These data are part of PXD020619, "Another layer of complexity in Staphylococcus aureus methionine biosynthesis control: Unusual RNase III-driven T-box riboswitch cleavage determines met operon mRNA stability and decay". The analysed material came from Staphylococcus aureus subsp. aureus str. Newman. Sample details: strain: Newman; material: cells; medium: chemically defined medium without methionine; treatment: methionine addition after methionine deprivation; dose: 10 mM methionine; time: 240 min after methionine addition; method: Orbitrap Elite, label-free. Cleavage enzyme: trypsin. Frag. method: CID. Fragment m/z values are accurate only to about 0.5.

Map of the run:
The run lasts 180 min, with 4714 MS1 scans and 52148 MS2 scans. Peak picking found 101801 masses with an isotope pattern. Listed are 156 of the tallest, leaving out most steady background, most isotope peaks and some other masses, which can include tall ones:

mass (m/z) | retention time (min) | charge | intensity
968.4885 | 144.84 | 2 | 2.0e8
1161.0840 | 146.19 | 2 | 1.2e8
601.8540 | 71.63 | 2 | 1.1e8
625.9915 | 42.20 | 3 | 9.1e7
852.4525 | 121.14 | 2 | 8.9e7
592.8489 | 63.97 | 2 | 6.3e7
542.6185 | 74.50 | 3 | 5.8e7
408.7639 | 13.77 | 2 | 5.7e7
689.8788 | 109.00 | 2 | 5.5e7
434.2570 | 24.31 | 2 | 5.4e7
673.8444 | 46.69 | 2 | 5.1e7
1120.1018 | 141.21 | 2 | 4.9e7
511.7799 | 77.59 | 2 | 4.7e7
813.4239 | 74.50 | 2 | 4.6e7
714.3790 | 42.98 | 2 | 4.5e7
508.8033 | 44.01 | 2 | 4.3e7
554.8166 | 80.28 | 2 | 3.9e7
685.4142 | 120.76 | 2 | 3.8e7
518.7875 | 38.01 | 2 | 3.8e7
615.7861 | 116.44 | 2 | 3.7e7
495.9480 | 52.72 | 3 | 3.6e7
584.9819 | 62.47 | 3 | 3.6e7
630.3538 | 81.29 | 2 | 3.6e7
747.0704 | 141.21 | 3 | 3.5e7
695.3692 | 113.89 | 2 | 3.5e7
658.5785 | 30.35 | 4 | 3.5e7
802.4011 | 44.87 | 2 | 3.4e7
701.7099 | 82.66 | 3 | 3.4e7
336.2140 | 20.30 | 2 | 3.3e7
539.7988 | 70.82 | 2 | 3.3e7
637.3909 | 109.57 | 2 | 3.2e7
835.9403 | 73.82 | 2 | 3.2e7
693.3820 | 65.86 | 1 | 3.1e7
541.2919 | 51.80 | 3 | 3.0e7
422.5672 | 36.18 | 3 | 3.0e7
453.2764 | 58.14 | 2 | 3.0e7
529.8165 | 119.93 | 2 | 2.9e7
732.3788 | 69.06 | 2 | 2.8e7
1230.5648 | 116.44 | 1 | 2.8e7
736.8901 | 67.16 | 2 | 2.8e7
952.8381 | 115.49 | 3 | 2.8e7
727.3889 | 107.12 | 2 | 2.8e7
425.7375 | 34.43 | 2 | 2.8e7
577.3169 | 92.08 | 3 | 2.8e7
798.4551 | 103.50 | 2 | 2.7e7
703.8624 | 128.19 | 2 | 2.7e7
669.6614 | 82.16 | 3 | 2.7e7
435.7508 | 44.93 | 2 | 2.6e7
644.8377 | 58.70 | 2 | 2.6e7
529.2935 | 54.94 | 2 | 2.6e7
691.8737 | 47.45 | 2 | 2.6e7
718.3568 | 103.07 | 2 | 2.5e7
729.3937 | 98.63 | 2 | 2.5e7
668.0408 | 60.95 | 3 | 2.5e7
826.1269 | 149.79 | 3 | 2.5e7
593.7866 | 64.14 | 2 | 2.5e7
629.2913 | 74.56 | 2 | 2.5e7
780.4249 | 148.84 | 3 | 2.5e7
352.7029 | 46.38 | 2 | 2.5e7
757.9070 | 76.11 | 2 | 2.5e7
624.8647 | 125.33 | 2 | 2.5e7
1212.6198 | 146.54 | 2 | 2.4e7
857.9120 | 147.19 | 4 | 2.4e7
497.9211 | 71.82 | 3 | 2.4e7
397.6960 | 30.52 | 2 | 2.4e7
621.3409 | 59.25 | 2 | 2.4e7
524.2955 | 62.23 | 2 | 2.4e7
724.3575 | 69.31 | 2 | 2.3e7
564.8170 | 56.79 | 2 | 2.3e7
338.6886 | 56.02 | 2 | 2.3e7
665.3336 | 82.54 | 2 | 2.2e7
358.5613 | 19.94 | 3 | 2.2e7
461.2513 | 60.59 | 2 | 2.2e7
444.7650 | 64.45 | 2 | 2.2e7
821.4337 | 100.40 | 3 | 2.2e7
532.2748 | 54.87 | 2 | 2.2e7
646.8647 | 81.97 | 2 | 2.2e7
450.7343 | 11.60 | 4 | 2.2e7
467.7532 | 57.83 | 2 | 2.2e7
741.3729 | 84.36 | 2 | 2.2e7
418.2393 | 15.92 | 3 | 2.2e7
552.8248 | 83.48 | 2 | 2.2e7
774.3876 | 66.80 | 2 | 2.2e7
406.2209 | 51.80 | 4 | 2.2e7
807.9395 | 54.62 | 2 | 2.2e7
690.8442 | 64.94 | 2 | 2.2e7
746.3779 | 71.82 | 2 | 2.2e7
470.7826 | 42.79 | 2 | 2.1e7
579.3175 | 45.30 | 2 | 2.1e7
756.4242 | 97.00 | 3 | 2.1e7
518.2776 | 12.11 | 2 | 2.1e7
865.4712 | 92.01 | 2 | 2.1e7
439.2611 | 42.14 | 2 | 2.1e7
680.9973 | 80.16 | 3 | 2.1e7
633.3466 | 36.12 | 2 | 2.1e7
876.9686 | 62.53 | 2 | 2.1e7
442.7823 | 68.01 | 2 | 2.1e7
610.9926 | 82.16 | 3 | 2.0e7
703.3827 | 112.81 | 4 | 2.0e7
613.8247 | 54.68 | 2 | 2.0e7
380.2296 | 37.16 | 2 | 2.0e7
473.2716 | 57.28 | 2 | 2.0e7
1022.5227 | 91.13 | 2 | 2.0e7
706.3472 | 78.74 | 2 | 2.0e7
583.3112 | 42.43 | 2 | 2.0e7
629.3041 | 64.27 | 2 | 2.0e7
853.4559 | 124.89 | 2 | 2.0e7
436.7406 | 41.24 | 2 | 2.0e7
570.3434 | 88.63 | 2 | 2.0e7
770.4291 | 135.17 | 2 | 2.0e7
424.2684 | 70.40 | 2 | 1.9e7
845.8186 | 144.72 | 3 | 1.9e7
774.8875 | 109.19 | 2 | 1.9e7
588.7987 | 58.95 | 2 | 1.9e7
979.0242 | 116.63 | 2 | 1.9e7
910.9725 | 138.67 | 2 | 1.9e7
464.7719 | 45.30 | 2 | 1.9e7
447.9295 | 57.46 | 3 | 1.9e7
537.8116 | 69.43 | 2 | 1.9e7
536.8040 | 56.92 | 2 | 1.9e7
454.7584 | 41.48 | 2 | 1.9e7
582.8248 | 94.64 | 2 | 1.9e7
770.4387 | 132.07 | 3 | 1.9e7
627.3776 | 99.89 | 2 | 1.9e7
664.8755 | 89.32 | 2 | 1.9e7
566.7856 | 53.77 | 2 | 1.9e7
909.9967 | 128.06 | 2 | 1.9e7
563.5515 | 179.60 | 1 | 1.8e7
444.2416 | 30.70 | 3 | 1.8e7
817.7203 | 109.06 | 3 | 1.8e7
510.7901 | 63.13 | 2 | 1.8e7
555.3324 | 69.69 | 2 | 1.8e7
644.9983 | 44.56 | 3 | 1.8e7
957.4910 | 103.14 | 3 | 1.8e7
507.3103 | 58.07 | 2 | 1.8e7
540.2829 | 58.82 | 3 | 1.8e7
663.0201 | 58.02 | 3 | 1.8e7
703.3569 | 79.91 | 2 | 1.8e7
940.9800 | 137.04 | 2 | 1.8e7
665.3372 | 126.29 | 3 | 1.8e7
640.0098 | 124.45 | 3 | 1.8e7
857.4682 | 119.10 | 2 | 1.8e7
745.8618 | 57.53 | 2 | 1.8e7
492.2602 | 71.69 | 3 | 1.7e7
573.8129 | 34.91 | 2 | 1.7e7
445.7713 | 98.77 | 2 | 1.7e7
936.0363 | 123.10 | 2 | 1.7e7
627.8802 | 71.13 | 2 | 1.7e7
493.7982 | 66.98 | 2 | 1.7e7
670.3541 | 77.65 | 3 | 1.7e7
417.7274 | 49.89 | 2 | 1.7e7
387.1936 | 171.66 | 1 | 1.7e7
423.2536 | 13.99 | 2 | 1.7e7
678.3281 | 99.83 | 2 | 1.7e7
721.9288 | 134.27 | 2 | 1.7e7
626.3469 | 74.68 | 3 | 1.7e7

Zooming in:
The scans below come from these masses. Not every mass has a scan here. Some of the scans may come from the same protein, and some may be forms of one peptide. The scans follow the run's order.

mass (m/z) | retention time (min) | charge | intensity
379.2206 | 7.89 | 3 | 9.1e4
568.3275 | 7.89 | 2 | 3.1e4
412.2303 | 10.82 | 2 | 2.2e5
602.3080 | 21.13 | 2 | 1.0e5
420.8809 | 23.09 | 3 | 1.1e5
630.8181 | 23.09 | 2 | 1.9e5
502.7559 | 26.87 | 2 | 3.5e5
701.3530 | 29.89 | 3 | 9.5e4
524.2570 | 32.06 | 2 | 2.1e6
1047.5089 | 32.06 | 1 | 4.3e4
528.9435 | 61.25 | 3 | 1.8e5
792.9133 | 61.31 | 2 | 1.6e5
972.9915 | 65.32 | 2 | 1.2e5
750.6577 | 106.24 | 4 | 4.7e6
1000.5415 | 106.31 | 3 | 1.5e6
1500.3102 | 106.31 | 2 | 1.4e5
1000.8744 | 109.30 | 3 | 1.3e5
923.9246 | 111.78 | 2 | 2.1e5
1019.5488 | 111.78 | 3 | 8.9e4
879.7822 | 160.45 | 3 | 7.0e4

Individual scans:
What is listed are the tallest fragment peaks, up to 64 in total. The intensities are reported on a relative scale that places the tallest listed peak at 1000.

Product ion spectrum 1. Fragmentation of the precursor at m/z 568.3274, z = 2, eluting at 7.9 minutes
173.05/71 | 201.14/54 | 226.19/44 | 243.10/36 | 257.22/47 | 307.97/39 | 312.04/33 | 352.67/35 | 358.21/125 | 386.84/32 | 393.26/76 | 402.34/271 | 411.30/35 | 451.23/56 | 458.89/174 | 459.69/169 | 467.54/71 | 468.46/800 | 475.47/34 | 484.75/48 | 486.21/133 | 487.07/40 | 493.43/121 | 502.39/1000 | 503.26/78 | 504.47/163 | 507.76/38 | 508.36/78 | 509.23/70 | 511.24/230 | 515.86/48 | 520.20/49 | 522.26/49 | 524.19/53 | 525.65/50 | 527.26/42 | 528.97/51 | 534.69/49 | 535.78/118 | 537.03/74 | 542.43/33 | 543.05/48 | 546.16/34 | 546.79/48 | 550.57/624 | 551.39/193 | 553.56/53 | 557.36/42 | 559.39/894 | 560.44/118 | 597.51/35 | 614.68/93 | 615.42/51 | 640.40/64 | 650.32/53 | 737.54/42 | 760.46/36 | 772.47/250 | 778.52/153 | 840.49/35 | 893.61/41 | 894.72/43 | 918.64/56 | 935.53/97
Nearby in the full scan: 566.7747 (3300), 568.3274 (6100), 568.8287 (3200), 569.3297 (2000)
Proposed peptides:
1) SLYGTKKPKN - near certain, 99%
Protein: Small ribosomal subunit protein uS12 (rpsL, A6QEJ7)
Annotated peaks: 173.05 [a2], 201.14 [b2], 243.10 [y2-H2O], 358.21 [y3], 393.26 [a4], 468.46 [y8²⁺], 486.21 [y4], 487.07 [y4+i], 493.43 [b9-H2O²⁺], 502.39 [b9²⁺], 522.26 [b5], 559.39 [prec-H2O²⁺], 650.32 [b6], 760.46 [b7-H2O], 772.47 [y7], 778.52 [b7], 935.53 [y8]

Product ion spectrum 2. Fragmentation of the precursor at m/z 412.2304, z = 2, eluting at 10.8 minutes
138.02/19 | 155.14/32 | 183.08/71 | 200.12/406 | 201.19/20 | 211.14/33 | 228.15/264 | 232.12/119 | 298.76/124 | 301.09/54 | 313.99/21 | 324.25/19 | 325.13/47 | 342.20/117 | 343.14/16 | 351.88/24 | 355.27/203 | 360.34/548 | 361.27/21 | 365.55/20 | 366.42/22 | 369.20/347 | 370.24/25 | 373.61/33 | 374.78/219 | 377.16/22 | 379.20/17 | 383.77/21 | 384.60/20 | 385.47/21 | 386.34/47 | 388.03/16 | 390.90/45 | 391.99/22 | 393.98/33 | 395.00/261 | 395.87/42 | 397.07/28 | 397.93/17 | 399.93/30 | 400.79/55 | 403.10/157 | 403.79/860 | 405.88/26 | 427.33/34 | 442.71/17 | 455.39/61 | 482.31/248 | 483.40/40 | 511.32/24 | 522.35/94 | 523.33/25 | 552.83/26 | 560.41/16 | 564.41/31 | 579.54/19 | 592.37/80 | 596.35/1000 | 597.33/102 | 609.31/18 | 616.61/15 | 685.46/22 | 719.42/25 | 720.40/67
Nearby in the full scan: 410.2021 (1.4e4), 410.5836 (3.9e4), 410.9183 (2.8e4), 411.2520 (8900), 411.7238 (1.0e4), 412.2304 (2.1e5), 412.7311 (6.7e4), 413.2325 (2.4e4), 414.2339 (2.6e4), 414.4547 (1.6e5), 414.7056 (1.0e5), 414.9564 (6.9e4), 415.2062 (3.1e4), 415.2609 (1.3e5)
Proposed peptides:
1) NLNIHRG - near certain, 99%
Protein: Isopentenyl-diphosphate delta-isomerase (fni, A6QJI7)
Annotated peaks: 200.12 [a2], 211.14 [b2-NH3], 228.15 [b2], 232.12 [y2], 298.76 [y5²⁺], 325.13 [b3-NH3], 342.20 [b3], 355.27 [y6²⁺], 369.20 [y3], 370.24 [y3+i], 374.78 [b6²⁺], 403.10 [prec-H2O²⁺], 427.33 [a4], 455.39 [b4], 482.31 [y4], 483.40 [y4+i], 592.37 [b5], 596.35 [y5], 597.33 [y5+i], 720.40 [a6]

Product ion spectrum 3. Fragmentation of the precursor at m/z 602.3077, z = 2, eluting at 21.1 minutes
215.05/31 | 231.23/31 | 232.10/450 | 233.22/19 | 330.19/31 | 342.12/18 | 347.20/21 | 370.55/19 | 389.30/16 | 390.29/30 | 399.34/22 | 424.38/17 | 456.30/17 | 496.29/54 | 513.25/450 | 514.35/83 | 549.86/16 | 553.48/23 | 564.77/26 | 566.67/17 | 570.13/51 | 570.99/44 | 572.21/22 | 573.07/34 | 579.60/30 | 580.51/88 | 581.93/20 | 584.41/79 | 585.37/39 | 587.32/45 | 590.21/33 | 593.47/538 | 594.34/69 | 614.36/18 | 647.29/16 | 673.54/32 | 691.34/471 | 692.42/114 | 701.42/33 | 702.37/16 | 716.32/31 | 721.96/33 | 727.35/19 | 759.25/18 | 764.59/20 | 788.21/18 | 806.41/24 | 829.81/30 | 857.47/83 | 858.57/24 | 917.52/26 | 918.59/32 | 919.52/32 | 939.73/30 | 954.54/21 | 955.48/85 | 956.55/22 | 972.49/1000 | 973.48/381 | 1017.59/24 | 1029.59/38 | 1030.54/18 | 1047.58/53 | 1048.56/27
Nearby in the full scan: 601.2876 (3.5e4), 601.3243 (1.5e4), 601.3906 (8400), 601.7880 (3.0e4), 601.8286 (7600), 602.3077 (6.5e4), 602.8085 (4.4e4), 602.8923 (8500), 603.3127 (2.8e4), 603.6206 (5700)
Proposed peptides:
1) RGALDTSGVDGR - near certain, 99%
Protein: Small ribosomal subunit protein uS12 (rpsL, A6QEJ7)
Annotated peaks: 215.05 [y2-NH3], 232.10 [y2], 330.19 [y3-NH3], 347.20 [y3], 496.29 [b5-NH3], 513.25 [b5], 514.35 [b5+i], 590.21 [y6], 593.47 [prec-H2O²⁺], 614.36 [b6], 691.34 [y7], 692.42 [y7+i], 701.42 [b7], 702.37 [b7+i], 806.41 [y8], 857.47 [b9], 858.57 [b9+i], 954.54 [b10-H2O], 955.48 [b10-NH3], 956.55 [b10-NH3+i], 972.49 [b10], 973.48 [b10+i], 1047.58 [y11], 1048.56 [y11+i]

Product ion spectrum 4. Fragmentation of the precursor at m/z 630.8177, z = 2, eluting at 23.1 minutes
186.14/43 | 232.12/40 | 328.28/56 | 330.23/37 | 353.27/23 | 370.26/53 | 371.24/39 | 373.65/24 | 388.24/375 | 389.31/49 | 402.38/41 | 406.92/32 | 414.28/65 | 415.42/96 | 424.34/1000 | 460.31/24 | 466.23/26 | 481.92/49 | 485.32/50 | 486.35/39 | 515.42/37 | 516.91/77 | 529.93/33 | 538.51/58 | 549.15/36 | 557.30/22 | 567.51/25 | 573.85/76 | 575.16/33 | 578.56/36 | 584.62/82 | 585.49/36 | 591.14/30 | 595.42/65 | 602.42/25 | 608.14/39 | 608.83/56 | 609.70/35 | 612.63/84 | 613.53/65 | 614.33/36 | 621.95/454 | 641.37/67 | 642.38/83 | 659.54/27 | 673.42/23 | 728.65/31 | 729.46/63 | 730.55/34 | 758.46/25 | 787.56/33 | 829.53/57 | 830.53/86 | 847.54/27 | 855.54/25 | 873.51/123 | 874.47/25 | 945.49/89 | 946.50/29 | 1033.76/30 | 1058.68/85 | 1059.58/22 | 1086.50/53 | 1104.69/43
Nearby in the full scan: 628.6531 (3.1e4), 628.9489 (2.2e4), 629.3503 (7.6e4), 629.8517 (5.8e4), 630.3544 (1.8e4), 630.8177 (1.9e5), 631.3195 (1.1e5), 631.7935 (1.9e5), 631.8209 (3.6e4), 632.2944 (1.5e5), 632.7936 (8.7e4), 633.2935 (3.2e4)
Proposed peptides:
1) [Carbamidomethyl]-GALDTSGVDGRR - very likely, 90%
Protein: Small ribosomal subunit protein uS12 (rpsL, A6QEJ7)
Annotated peaks: 186.14 [b2], 370.26 [y3-H2O], 388.24 [y3], 389.31 [y3+i], 414.28 [b4], 415.42 [y8-H2O²⁺], 424.34 [y8²⁺], 485.32 [y4-H2O], 515.42 [b5], 621.95 [prec-H2O²⁺], 642.38 [y6-NH3], 729.46 [y7-NH3], 730.55 [y7-NH3+i], 758.46 [b8], 829.53 [y8-H2O], 830.53 [y8-NH3], 847.54 [y8], 855.54 [b9-H2O], 873.51 [b9], 874.47 [b9+i], 945.49 [y9-NH3], 946.50 [y9-NH3+i], 1058.68 [y10-NH3 or a11], 1086.50 [b11]

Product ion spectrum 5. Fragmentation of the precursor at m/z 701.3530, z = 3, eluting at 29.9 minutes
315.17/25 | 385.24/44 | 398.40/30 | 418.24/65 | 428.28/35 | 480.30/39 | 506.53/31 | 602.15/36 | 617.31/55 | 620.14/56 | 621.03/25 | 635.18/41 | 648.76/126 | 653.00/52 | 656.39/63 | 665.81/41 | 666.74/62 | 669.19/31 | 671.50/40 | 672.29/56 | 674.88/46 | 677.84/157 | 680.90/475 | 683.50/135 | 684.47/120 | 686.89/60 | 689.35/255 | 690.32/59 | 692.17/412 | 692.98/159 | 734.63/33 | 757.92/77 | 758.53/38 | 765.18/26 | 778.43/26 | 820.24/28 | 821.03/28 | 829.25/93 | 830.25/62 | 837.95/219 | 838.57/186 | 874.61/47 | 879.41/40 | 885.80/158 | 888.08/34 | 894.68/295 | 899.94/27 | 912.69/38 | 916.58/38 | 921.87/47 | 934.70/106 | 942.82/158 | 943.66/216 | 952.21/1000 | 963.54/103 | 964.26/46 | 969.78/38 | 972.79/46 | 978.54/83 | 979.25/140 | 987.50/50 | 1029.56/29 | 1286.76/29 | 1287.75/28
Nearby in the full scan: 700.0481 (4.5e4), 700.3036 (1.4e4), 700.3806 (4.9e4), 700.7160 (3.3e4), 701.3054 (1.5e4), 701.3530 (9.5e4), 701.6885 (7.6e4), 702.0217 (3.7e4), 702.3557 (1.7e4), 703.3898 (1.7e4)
Proposed peptides:
1) AKDIC[Carbamidomethyl]FELNHTRPSATNK - near certain, 99%
Protein: Acetyltransferase (NWMN_2455, A0A0H3KIZ0)
Annotated peaks: 315.17 [b3], 428.28 [b4], 506.53 [y9²⁺], 617.31 [y6], 677.84 [y17³⁺], 757.92 [y13²⁺], 829.25 [y14-H2O²⁺ or y14-NH3²⁺], 837.95 [y14²⁺], 874.61 [y8], 885.80 [y15-H2O²⁺ or y15-NH3²⁺], 894.68 [y15²⁺], 952.21 [y16²⁺], 978.54 [b17²⁺]

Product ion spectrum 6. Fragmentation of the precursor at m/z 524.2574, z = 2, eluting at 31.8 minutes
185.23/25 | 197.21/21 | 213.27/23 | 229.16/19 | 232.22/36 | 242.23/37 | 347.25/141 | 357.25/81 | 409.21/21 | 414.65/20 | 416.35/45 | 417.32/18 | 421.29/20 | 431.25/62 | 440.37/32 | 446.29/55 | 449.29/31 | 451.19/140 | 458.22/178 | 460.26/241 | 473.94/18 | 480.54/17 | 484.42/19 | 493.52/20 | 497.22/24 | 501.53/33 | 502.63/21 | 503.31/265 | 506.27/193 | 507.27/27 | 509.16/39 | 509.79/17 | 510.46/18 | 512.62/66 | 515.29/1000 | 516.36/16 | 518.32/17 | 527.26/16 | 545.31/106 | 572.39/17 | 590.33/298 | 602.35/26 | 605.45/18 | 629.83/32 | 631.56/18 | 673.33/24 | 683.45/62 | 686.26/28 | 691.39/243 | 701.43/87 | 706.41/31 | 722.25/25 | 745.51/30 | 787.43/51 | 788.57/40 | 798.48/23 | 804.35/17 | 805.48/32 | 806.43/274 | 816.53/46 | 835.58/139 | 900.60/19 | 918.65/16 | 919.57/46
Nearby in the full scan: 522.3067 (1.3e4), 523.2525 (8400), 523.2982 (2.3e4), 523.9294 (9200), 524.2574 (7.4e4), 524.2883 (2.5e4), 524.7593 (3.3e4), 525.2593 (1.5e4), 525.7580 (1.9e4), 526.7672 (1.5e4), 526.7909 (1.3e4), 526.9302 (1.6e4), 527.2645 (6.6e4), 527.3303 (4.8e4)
Relative to scan 3, the neutral mass is about 156.10 Da lighter. The peaks in common include that scan's y2, y3, y6, y7 and y8. Shifted by that mass: scan 3's b5 to 357.25 (b4 here), b6 to 458.22 (b5 here), b7 to 545.31 (b6 here), b9 to 701.43 (b8 here), b10 to 816.53 (b9 here).
Proposed peptides:
1) GALDTSGVDGR - near certain, 99%
Protein: Small ribosomal subunit protein uS12 (rpsL, A6QEJ7)
Annotated peaks: 232.22 [y2], 242.23 [b3], 347.25 [y3], 357.25 [b4], 440.37 [b5-H2O], 446.29 [y4], 458.22 [b5], 460.26 [y9²⁺], 503.31 [y5], 515.29 [prec-H2O²⁺], 545.31 [b6], 590.33 [y6], 602.35 [b7], 683.45 [b8-H2O], 691.39 [y7], 701.43 [b8], 798.48 [b9-H2O], 806.43 [y8], 816.53 [b9], 919.57 [y9]

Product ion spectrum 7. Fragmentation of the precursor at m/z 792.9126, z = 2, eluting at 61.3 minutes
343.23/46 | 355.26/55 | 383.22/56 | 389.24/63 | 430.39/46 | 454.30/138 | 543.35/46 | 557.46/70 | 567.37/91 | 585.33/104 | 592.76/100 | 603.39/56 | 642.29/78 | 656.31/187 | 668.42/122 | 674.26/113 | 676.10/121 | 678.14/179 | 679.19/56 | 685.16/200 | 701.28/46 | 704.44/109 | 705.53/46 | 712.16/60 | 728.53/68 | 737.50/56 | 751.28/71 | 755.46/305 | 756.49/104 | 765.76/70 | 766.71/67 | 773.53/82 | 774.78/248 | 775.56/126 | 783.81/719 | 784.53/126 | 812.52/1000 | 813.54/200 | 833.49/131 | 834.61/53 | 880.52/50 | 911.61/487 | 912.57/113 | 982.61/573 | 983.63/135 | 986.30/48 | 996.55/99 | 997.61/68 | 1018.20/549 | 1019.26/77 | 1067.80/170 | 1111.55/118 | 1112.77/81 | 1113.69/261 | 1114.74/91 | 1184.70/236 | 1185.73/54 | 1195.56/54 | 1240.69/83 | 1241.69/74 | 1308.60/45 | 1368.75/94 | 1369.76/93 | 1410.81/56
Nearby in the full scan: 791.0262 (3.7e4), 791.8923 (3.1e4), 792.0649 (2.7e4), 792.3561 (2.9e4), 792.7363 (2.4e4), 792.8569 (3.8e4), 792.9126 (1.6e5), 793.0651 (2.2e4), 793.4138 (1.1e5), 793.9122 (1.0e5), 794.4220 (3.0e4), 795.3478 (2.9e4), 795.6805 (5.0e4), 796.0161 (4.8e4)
Proposed peptides:
1) ETGLAMAVGSTHAALR - near certain, 99%
Protein: Isopentenyl-diphosphate delta-isomerase (fni, A6QJI7)
Annotated peaks: 383.22 [b4-H2O], 430.39 [y4], 454.30 [b5-H2O], 557.46 [y11²⁺], 567.37 [y5], 585.33 [b6-H2O], 603.39 [b6], 656.31 [b7-H2O], 668.42 [y6], 674.26 [b7], 678.14 [y14²⁺], 728.53 [y15²⁺], 737.50 [y7-H2O], 755.46 [y7], 756.49 [y7+i], 773.53 [b8], 783.81 [prec-H2O²⁺], 812.52 [y8], 813.54 [y8+i], 911.61 [y9], 912.57 [y9+i], 982.61 [y10], 983.63 [y10+i], 1113.69 [y11], 1114.74 [y11+i], 1184.70 [y12], 1185.73 [y12+i], 1410.81 [b15]

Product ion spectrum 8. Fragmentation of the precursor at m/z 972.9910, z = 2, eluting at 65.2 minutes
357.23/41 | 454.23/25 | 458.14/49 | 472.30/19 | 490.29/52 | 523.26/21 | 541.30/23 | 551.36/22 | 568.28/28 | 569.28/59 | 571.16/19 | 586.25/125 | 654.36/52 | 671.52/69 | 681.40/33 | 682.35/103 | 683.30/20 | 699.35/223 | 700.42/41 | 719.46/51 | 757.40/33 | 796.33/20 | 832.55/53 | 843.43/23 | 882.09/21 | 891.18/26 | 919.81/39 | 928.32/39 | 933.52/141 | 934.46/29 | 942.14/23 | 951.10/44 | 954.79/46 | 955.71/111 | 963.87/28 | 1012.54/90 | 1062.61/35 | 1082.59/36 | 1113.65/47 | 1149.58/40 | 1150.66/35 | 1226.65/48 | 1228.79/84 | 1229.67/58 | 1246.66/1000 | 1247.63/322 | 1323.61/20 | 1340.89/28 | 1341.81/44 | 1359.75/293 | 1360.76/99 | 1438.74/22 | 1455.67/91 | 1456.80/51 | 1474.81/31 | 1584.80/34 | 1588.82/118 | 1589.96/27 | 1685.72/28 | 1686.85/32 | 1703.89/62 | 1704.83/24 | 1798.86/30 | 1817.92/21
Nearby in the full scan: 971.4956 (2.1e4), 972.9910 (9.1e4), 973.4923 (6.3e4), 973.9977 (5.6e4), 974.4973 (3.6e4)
Proposed peptides:
1) KIDNDLPSETLNDETIK - near certain, 99%
Protein: Acetyltransferase (NWMN_2455, A0A0H3KIZ0)
Annotated peaks: 357.23 [b3], 454.23 [b4-NH3], 472.30 [y4-H2O], 490.29 [y4], 568.28 [b5-H2O], 569.28 [b5-NH3], 586.25 [b5], 681.40 [b6-H2O], 682.35 [b6-NH3], 683.30 [b6-NH3+i], 699.35 [b6], 700.42 [b6+i], 719.46 [y6], 832.55 [y7], 933.52 [y8], 934.46 [y8+i], 1012.54 [b9], 1062.61 [y9], 1113.65 [b10], 1149.58 [y10], 1150.66 [y10+i], 1226.65 [b11], 1228.79 [y11-H2O], 1246.66 [y11], 1247.63 [y11+i], 1323.61 [b12-NH3], 1341.81 [y12-H2O], 1359.75 [y12], 1360.76 [y12+i], 1438.74 [b13-NH3], 1455.67 [b13], 1474.81 [y13], 1584.80 [b14], 1588.82 [y14], 1589.96 [y14+i], 1686.85 [y15-NH3], 1703.89 [y15], 1704.83 [y15+i]

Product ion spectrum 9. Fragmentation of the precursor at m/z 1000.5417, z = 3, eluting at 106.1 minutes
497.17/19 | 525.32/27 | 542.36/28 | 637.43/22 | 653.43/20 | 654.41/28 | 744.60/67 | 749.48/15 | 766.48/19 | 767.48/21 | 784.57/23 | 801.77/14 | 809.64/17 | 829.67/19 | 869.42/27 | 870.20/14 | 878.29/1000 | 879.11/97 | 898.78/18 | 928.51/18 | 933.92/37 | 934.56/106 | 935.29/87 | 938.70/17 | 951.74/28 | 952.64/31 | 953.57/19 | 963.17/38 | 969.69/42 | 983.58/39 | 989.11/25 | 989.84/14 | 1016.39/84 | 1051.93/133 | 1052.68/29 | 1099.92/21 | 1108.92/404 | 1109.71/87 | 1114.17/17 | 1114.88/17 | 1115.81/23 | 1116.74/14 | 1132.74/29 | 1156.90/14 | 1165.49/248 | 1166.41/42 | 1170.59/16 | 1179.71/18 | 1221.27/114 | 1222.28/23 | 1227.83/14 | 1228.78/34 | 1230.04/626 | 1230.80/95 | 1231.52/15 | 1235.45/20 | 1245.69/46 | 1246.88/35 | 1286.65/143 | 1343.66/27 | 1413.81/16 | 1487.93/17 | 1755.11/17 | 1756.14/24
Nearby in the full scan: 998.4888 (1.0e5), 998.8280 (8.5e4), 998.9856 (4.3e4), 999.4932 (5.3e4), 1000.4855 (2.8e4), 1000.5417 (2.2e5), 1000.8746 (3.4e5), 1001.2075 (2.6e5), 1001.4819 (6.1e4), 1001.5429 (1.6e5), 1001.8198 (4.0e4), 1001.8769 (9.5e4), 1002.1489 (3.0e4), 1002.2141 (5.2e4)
Proposed peptides:
1) LSNNIEINAYIPGIGHNLQEHSVVLVR - near certain, 99%
Protein: Small ribosomal subunit protein uS12 (rpsL, A6QEJ7)
Annotated peaks: 525.32 [b5-NH3], 542.36 [b5], 653.43 [b6-H2O], 744.60 [y13²⁺], 767.48 [b7-NH3], 784.57 [b7], 878.29 [y16²⁺], 934.56 [y17²⁺], 951.74 [b9-H2O], 952.64 [b9-NH3], 953.57 [b9-NH3+i], 963.17 [y26³⁺], 969.69 [b9], 1016.39 [y18²⁺], 1051.93 [y19²⁺], 1099.92 [y20-H2O²⁺], 1108.92 [y20²⁺], 1115.81 [b10-NH3], 1116.74 [b10-NH3+i], 1132.74 [b10], 1165.49 [y21²⁺], 1228.78 [b11-NH3], 1230.04 [y22²⁺], 1245.69 [b11], 1246.88 [b11+i], 1286.65 [y23²⁺], 1343.66 [y24²⁺], 1487.93 [y13], 1755.11 [y16]

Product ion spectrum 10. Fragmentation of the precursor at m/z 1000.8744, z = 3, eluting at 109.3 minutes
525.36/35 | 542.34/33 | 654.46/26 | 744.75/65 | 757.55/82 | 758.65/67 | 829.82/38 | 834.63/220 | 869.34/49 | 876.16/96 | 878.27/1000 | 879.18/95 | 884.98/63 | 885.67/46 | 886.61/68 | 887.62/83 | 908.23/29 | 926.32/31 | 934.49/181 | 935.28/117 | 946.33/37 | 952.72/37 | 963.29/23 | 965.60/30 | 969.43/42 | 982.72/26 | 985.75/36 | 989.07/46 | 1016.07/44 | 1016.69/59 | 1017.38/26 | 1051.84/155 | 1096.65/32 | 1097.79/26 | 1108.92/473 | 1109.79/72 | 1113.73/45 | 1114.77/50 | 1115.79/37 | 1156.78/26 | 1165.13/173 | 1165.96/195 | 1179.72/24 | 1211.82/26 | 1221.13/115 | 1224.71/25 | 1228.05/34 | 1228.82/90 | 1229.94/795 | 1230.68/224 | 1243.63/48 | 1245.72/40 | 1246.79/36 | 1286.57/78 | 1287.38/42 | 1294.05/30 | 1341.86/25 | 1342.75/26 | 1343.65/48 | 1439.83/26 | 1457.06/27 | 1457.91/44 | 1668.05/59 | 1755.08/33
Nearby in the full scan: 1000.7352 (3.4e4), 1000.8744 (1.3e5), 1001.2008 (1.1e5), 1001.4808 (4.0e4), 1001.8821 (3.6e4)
Proposed peptides:
1) LSNNIEINAYIPGIGHNLQEHSVVLVR at M+1 - likely, 70%
2) LSNNIEINAYIPGIGHN[Deamidated]LQEHSVVLVR - long shot, 15%
Protein: Small ribosomal subunit protein uS12 (rpsL, A6QEJ7)
Annotated peaks, assuming the first: 542.34 [b5], 878.27 [y16²⁺], 934.49 [y17²⁺], 969.43 [b9], 1016.07 [y18²⁺], 1051.84 [y19²⁺], 1108.92 [y20²⁺], 1179.72 [y10], 1221.13 [y22-NH3²⁺ or y22-H2O²⁺], 1229.94 [y22²⁺], 1245.72 [b11], 1246.79 [b11+i], 1342.75 [b12], 1755.08 [y16]

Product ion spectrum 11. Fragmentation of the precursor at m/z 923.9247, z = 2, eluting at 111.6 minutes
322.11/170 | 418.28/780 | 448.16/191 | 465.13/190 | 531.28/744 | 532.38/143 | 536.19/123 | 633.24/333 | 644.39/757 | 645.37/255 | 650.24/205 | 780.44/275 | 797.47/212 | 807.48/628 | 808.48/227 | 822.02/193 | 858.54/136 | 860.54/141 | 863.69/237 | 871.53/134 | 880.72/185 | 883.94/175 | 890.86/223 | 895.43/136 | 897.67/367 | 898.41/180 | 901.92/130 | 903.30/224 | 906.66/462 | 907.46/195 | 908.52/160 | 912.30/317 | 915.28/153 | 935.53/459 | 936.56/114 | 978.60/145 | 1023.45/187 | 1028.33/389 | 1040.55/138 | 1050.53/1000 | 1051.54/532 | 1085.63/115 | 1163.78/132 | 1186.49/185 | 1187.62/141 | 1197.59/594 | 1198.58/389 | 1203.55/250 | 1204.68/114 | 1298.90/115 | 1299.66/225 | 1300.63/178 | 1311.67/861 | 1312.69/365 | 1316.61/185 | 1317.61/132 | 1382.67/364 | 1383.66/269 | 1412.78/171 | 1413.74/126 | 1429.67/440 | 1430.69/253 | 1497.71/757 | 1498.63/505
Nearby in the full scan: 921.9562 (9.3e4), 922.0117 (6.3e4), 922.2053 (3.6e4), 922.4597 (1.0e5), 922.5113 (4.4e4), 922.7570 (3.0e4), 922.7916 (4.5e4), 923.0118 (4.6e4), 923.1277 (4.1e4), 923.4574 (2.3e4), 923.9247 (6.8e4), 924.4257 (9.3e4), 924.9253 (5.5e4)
Proposed peptides:
1) WYDANFDQYLINER - near certain, 99%
Protein: Acetyltransferase (NWMN_2455, A0A0H3KIZ0)
Annotated peaks: 322.11 [a2], 418.28 [y3], 465.13 [b3], 531.28 [y4], 532.38 [y4+i], 536.19 [b4], 633.24 [b5-NH3], 644.39 [y5], 645.37 [y5+i], 650.24 [b5], 780.44 [b6-NH3], 797.47 [b6], 807.48 [y6], 808.48 [y6+i], 822.02 [y13-H2O²⁺], 895.43 [b7-NH3], 912.30 [b7], 935.53 [y7], 936.56 [y7+i], 1023.45 [b8-NH3], 1040.55 [b8], 1050.53 [y8], 1051.54 [y8+i], 1186.49 [b9-NH3], 1187.62 [b9-NH3+i], 1197.59 [y9], 1198.58 [y9+i], 1203.55 [b9], 1204.68 [b9+i], 1311.67 [y10], 1312.69 [y10+i], 1316.61 [b10], 1317.61 [b10+i], 1382.67 [y11], 1383.66 [y11+i], 1429.67 [b11], 1430.69 [b11+i], 1497.71 [y12], 1498.63 [y12+i]

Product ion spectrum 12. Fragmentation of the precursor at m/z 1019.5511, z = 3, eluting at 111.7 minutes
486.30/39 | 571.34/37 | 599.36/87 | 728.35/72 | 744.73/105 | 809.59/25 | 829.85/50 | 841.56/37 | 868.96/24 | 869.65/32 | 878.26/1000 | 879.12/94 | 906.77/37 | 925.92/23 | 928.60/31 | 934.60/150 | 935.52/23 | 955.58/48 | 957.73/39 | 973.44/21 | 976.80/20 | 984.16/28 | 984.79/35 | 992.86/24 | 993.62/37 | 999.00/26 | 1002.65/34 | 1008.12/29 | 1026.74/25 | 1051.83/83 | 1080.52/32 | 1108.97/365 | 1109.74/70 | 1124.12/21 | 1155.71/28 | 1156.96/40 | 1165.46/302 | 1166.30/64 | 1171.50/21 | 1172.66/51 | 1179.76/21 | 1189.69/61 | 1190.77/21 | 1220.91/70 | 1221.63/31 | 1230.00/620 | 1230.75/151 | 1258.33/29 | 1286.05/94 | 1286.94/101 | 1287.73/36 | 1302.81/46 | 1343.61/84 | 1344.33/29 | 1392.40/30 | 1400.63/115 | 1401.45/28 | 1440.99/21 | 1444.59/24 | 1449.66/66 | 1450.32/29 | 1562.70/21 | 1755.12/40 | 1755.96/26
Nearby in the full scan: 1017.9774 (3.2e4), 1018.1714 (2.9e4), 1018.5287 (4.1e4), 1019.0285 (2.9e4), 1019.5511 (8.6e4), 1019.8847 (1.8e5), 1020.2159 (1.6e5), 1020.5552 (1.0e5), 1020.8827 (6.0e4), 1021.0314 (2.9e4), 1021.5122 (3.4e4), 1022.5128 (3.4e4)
Relative to scan 9, the neutral mass is about 57.03 Da heavier. Recurring here: that scan's y16, y16²⁺, y17²⁺, y19²⁺, y20²⁺, y21²⁺, y22²⁺ and y24²⁺. Shifted by that mass: that scan's b5 to 599.36, b7 to 841.56, b9 to 1026.74, b10 to 1189.69, b11 to 1302.81.
Proposed peptides:
1) [Carbamidomethyl]-LSNNIEINAYIPGIGHNLQEHSVVLVR - likely, 70%
Protein: Small ribosomal subunit protein uS12 (rpsL, A6QEJ7), if the peptide is right
Annotated peaks: 486.30 [b4], 599.36 [b5], 728.35 [b6], 744.73 [y13²⁺], 809.59 [y7], 841.56 [b7], 878.26 [y16²⁺], 934.60 [y17²⁺], 955.58 [b8], 1026.74 [b9], 1051.83 [y19²⁺], 1108.97 [y20²⁺], 1165.46 [y21²⁺], 1172.66 [b10-NH3], 1179.76 [y10], 1189.69 [b10], 1190.77 [b10+i], 1230.00 [y22²⁺], 1286.05 [b23²⁺ or y23²⁺], 1302.81 [b11], 1343.61 [y24²⁺], 1392.40 [b25²⁺], 1400.63 [y25²⁺], 1755.12 [y16], 1755.96 [y16+i]

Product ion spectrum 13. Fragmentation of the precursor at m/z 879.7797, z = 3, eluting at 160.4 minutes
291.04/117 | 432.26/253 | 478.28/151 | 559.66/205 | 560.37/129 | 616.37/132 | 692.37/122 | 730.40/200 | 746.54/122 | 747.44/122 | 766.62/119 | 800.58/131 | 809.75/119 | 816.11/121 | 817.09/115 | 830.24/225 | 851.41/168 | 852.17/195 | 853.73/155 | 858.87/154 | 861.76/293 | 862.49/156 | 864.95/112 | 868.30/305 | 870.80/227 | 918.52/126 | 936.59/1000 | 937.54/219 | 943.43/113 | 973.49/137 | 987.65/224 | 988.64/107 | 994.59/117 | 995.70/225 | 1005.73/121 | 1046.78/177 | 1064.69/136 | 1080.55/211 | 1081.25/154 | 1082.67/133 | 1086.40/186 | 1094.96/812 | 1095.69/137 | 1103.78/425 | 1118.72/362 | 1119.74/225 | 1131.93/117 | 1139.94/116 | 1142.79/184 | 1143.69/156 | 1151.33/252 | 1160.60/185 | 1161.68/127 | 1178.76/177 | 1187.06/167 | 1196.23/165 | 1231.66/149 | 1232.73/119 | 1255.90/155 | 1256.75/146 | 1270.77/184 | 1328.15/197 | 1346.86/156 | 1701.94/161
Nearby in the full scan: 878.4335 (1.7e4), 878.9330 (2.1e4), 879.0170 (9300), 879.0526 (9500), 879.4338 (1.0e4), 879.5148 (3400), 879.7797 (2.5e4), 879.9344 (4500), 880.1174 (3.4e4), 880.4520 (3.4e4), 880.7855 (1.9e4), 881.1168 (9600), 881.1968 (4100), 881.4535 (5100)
Proposed peptides: unknown

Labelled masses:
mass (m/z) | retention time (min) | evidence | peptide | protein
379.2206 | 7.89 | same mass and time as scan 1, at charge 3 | SLYGTKKPKN | rpsL
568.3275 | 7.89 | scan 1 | SLYGTKKPKN | rpsL
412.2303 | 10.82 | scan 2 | NLNIHRG | fni
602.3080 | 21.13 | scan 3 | RGALDTSGVDGR | rpsL
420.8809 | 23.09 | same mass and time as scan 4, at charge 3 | [Carbamidomethyl]-GALDTSGVDGRR | rpsL
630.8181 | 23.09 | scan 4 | [Carbamidomethyl]-GALDTSGVDGRR | rpsL
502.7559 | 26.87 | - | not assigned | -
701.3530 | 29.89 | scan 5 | AKDIC[Carbamidomethyl]FELNHTRPSATNK | Acetyltransferase (A0A0H3KIZ0)
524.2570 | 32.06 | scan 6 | GALDTSGVDGR | rpsL
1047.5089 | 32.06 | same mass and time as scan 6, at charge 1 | GALDTSGVDGR | rpsL
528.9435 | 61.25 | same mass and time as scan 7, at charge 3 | ETGLAMAVGSTHAALR | fni
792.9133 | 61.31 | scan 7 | ETGLAMAVGSTHAALR | fni
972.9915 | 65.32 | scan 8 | KIDNDLPSETLNDETIK | Acetyltransferase (A0A0H3KIZ0)
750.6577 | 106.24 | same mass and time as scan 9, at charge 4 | LSNNIEINAYIPGIGHNLQEHSVVLVR | rpsL
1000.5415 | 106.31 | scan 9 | LSNNIEINAYIPGIGHNLQEHSVVLVR | rpsL
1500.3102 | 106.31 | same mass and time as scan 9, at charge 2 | LSNNIEINAYIPGIGHNLQEHSVVLVR | rpsL
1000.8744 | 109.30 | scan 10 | LSNNIEINAYIPGIGHNLQEHSVVLVR at M+1 (modification uncertain) | rpsL
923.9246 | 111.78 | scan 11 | WYDANFDQYLINER | Acetyltransferase (A0A0H3KIZ0)
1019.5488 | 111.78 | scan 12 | [Carbamidomethyl]-LSNNIEINAYIPGIGHNLQEHSVVLVR (uncertain) | rpsL, if the peptide is right
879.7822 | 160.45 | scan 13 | not assigned | -

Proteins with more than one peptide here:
- Scans 1, 3, 4, 6, 9 and 10: 5 peptides of Small ribosomal subunit protein uS12 (rpsL, A6QEJ7). These scans cover residues 70-96, 112-124 and 128-137 of its 137 residues. Scan 12 may belong here too.
- Scans 2 and 7: 2 peptides of Isopentenyl-diphosphate delta-isomerase (fni, A6QJI7). These scans cover residues 86-101 and 343-349 of its 349 residues.
- Scans 5, 8 and 11: 3 peptides of Acetyltransferase (NWMN_2455, A0A0H3KIZ0). These scans cover residues 12-25, 28-45 and 183-199 of its 199 residues.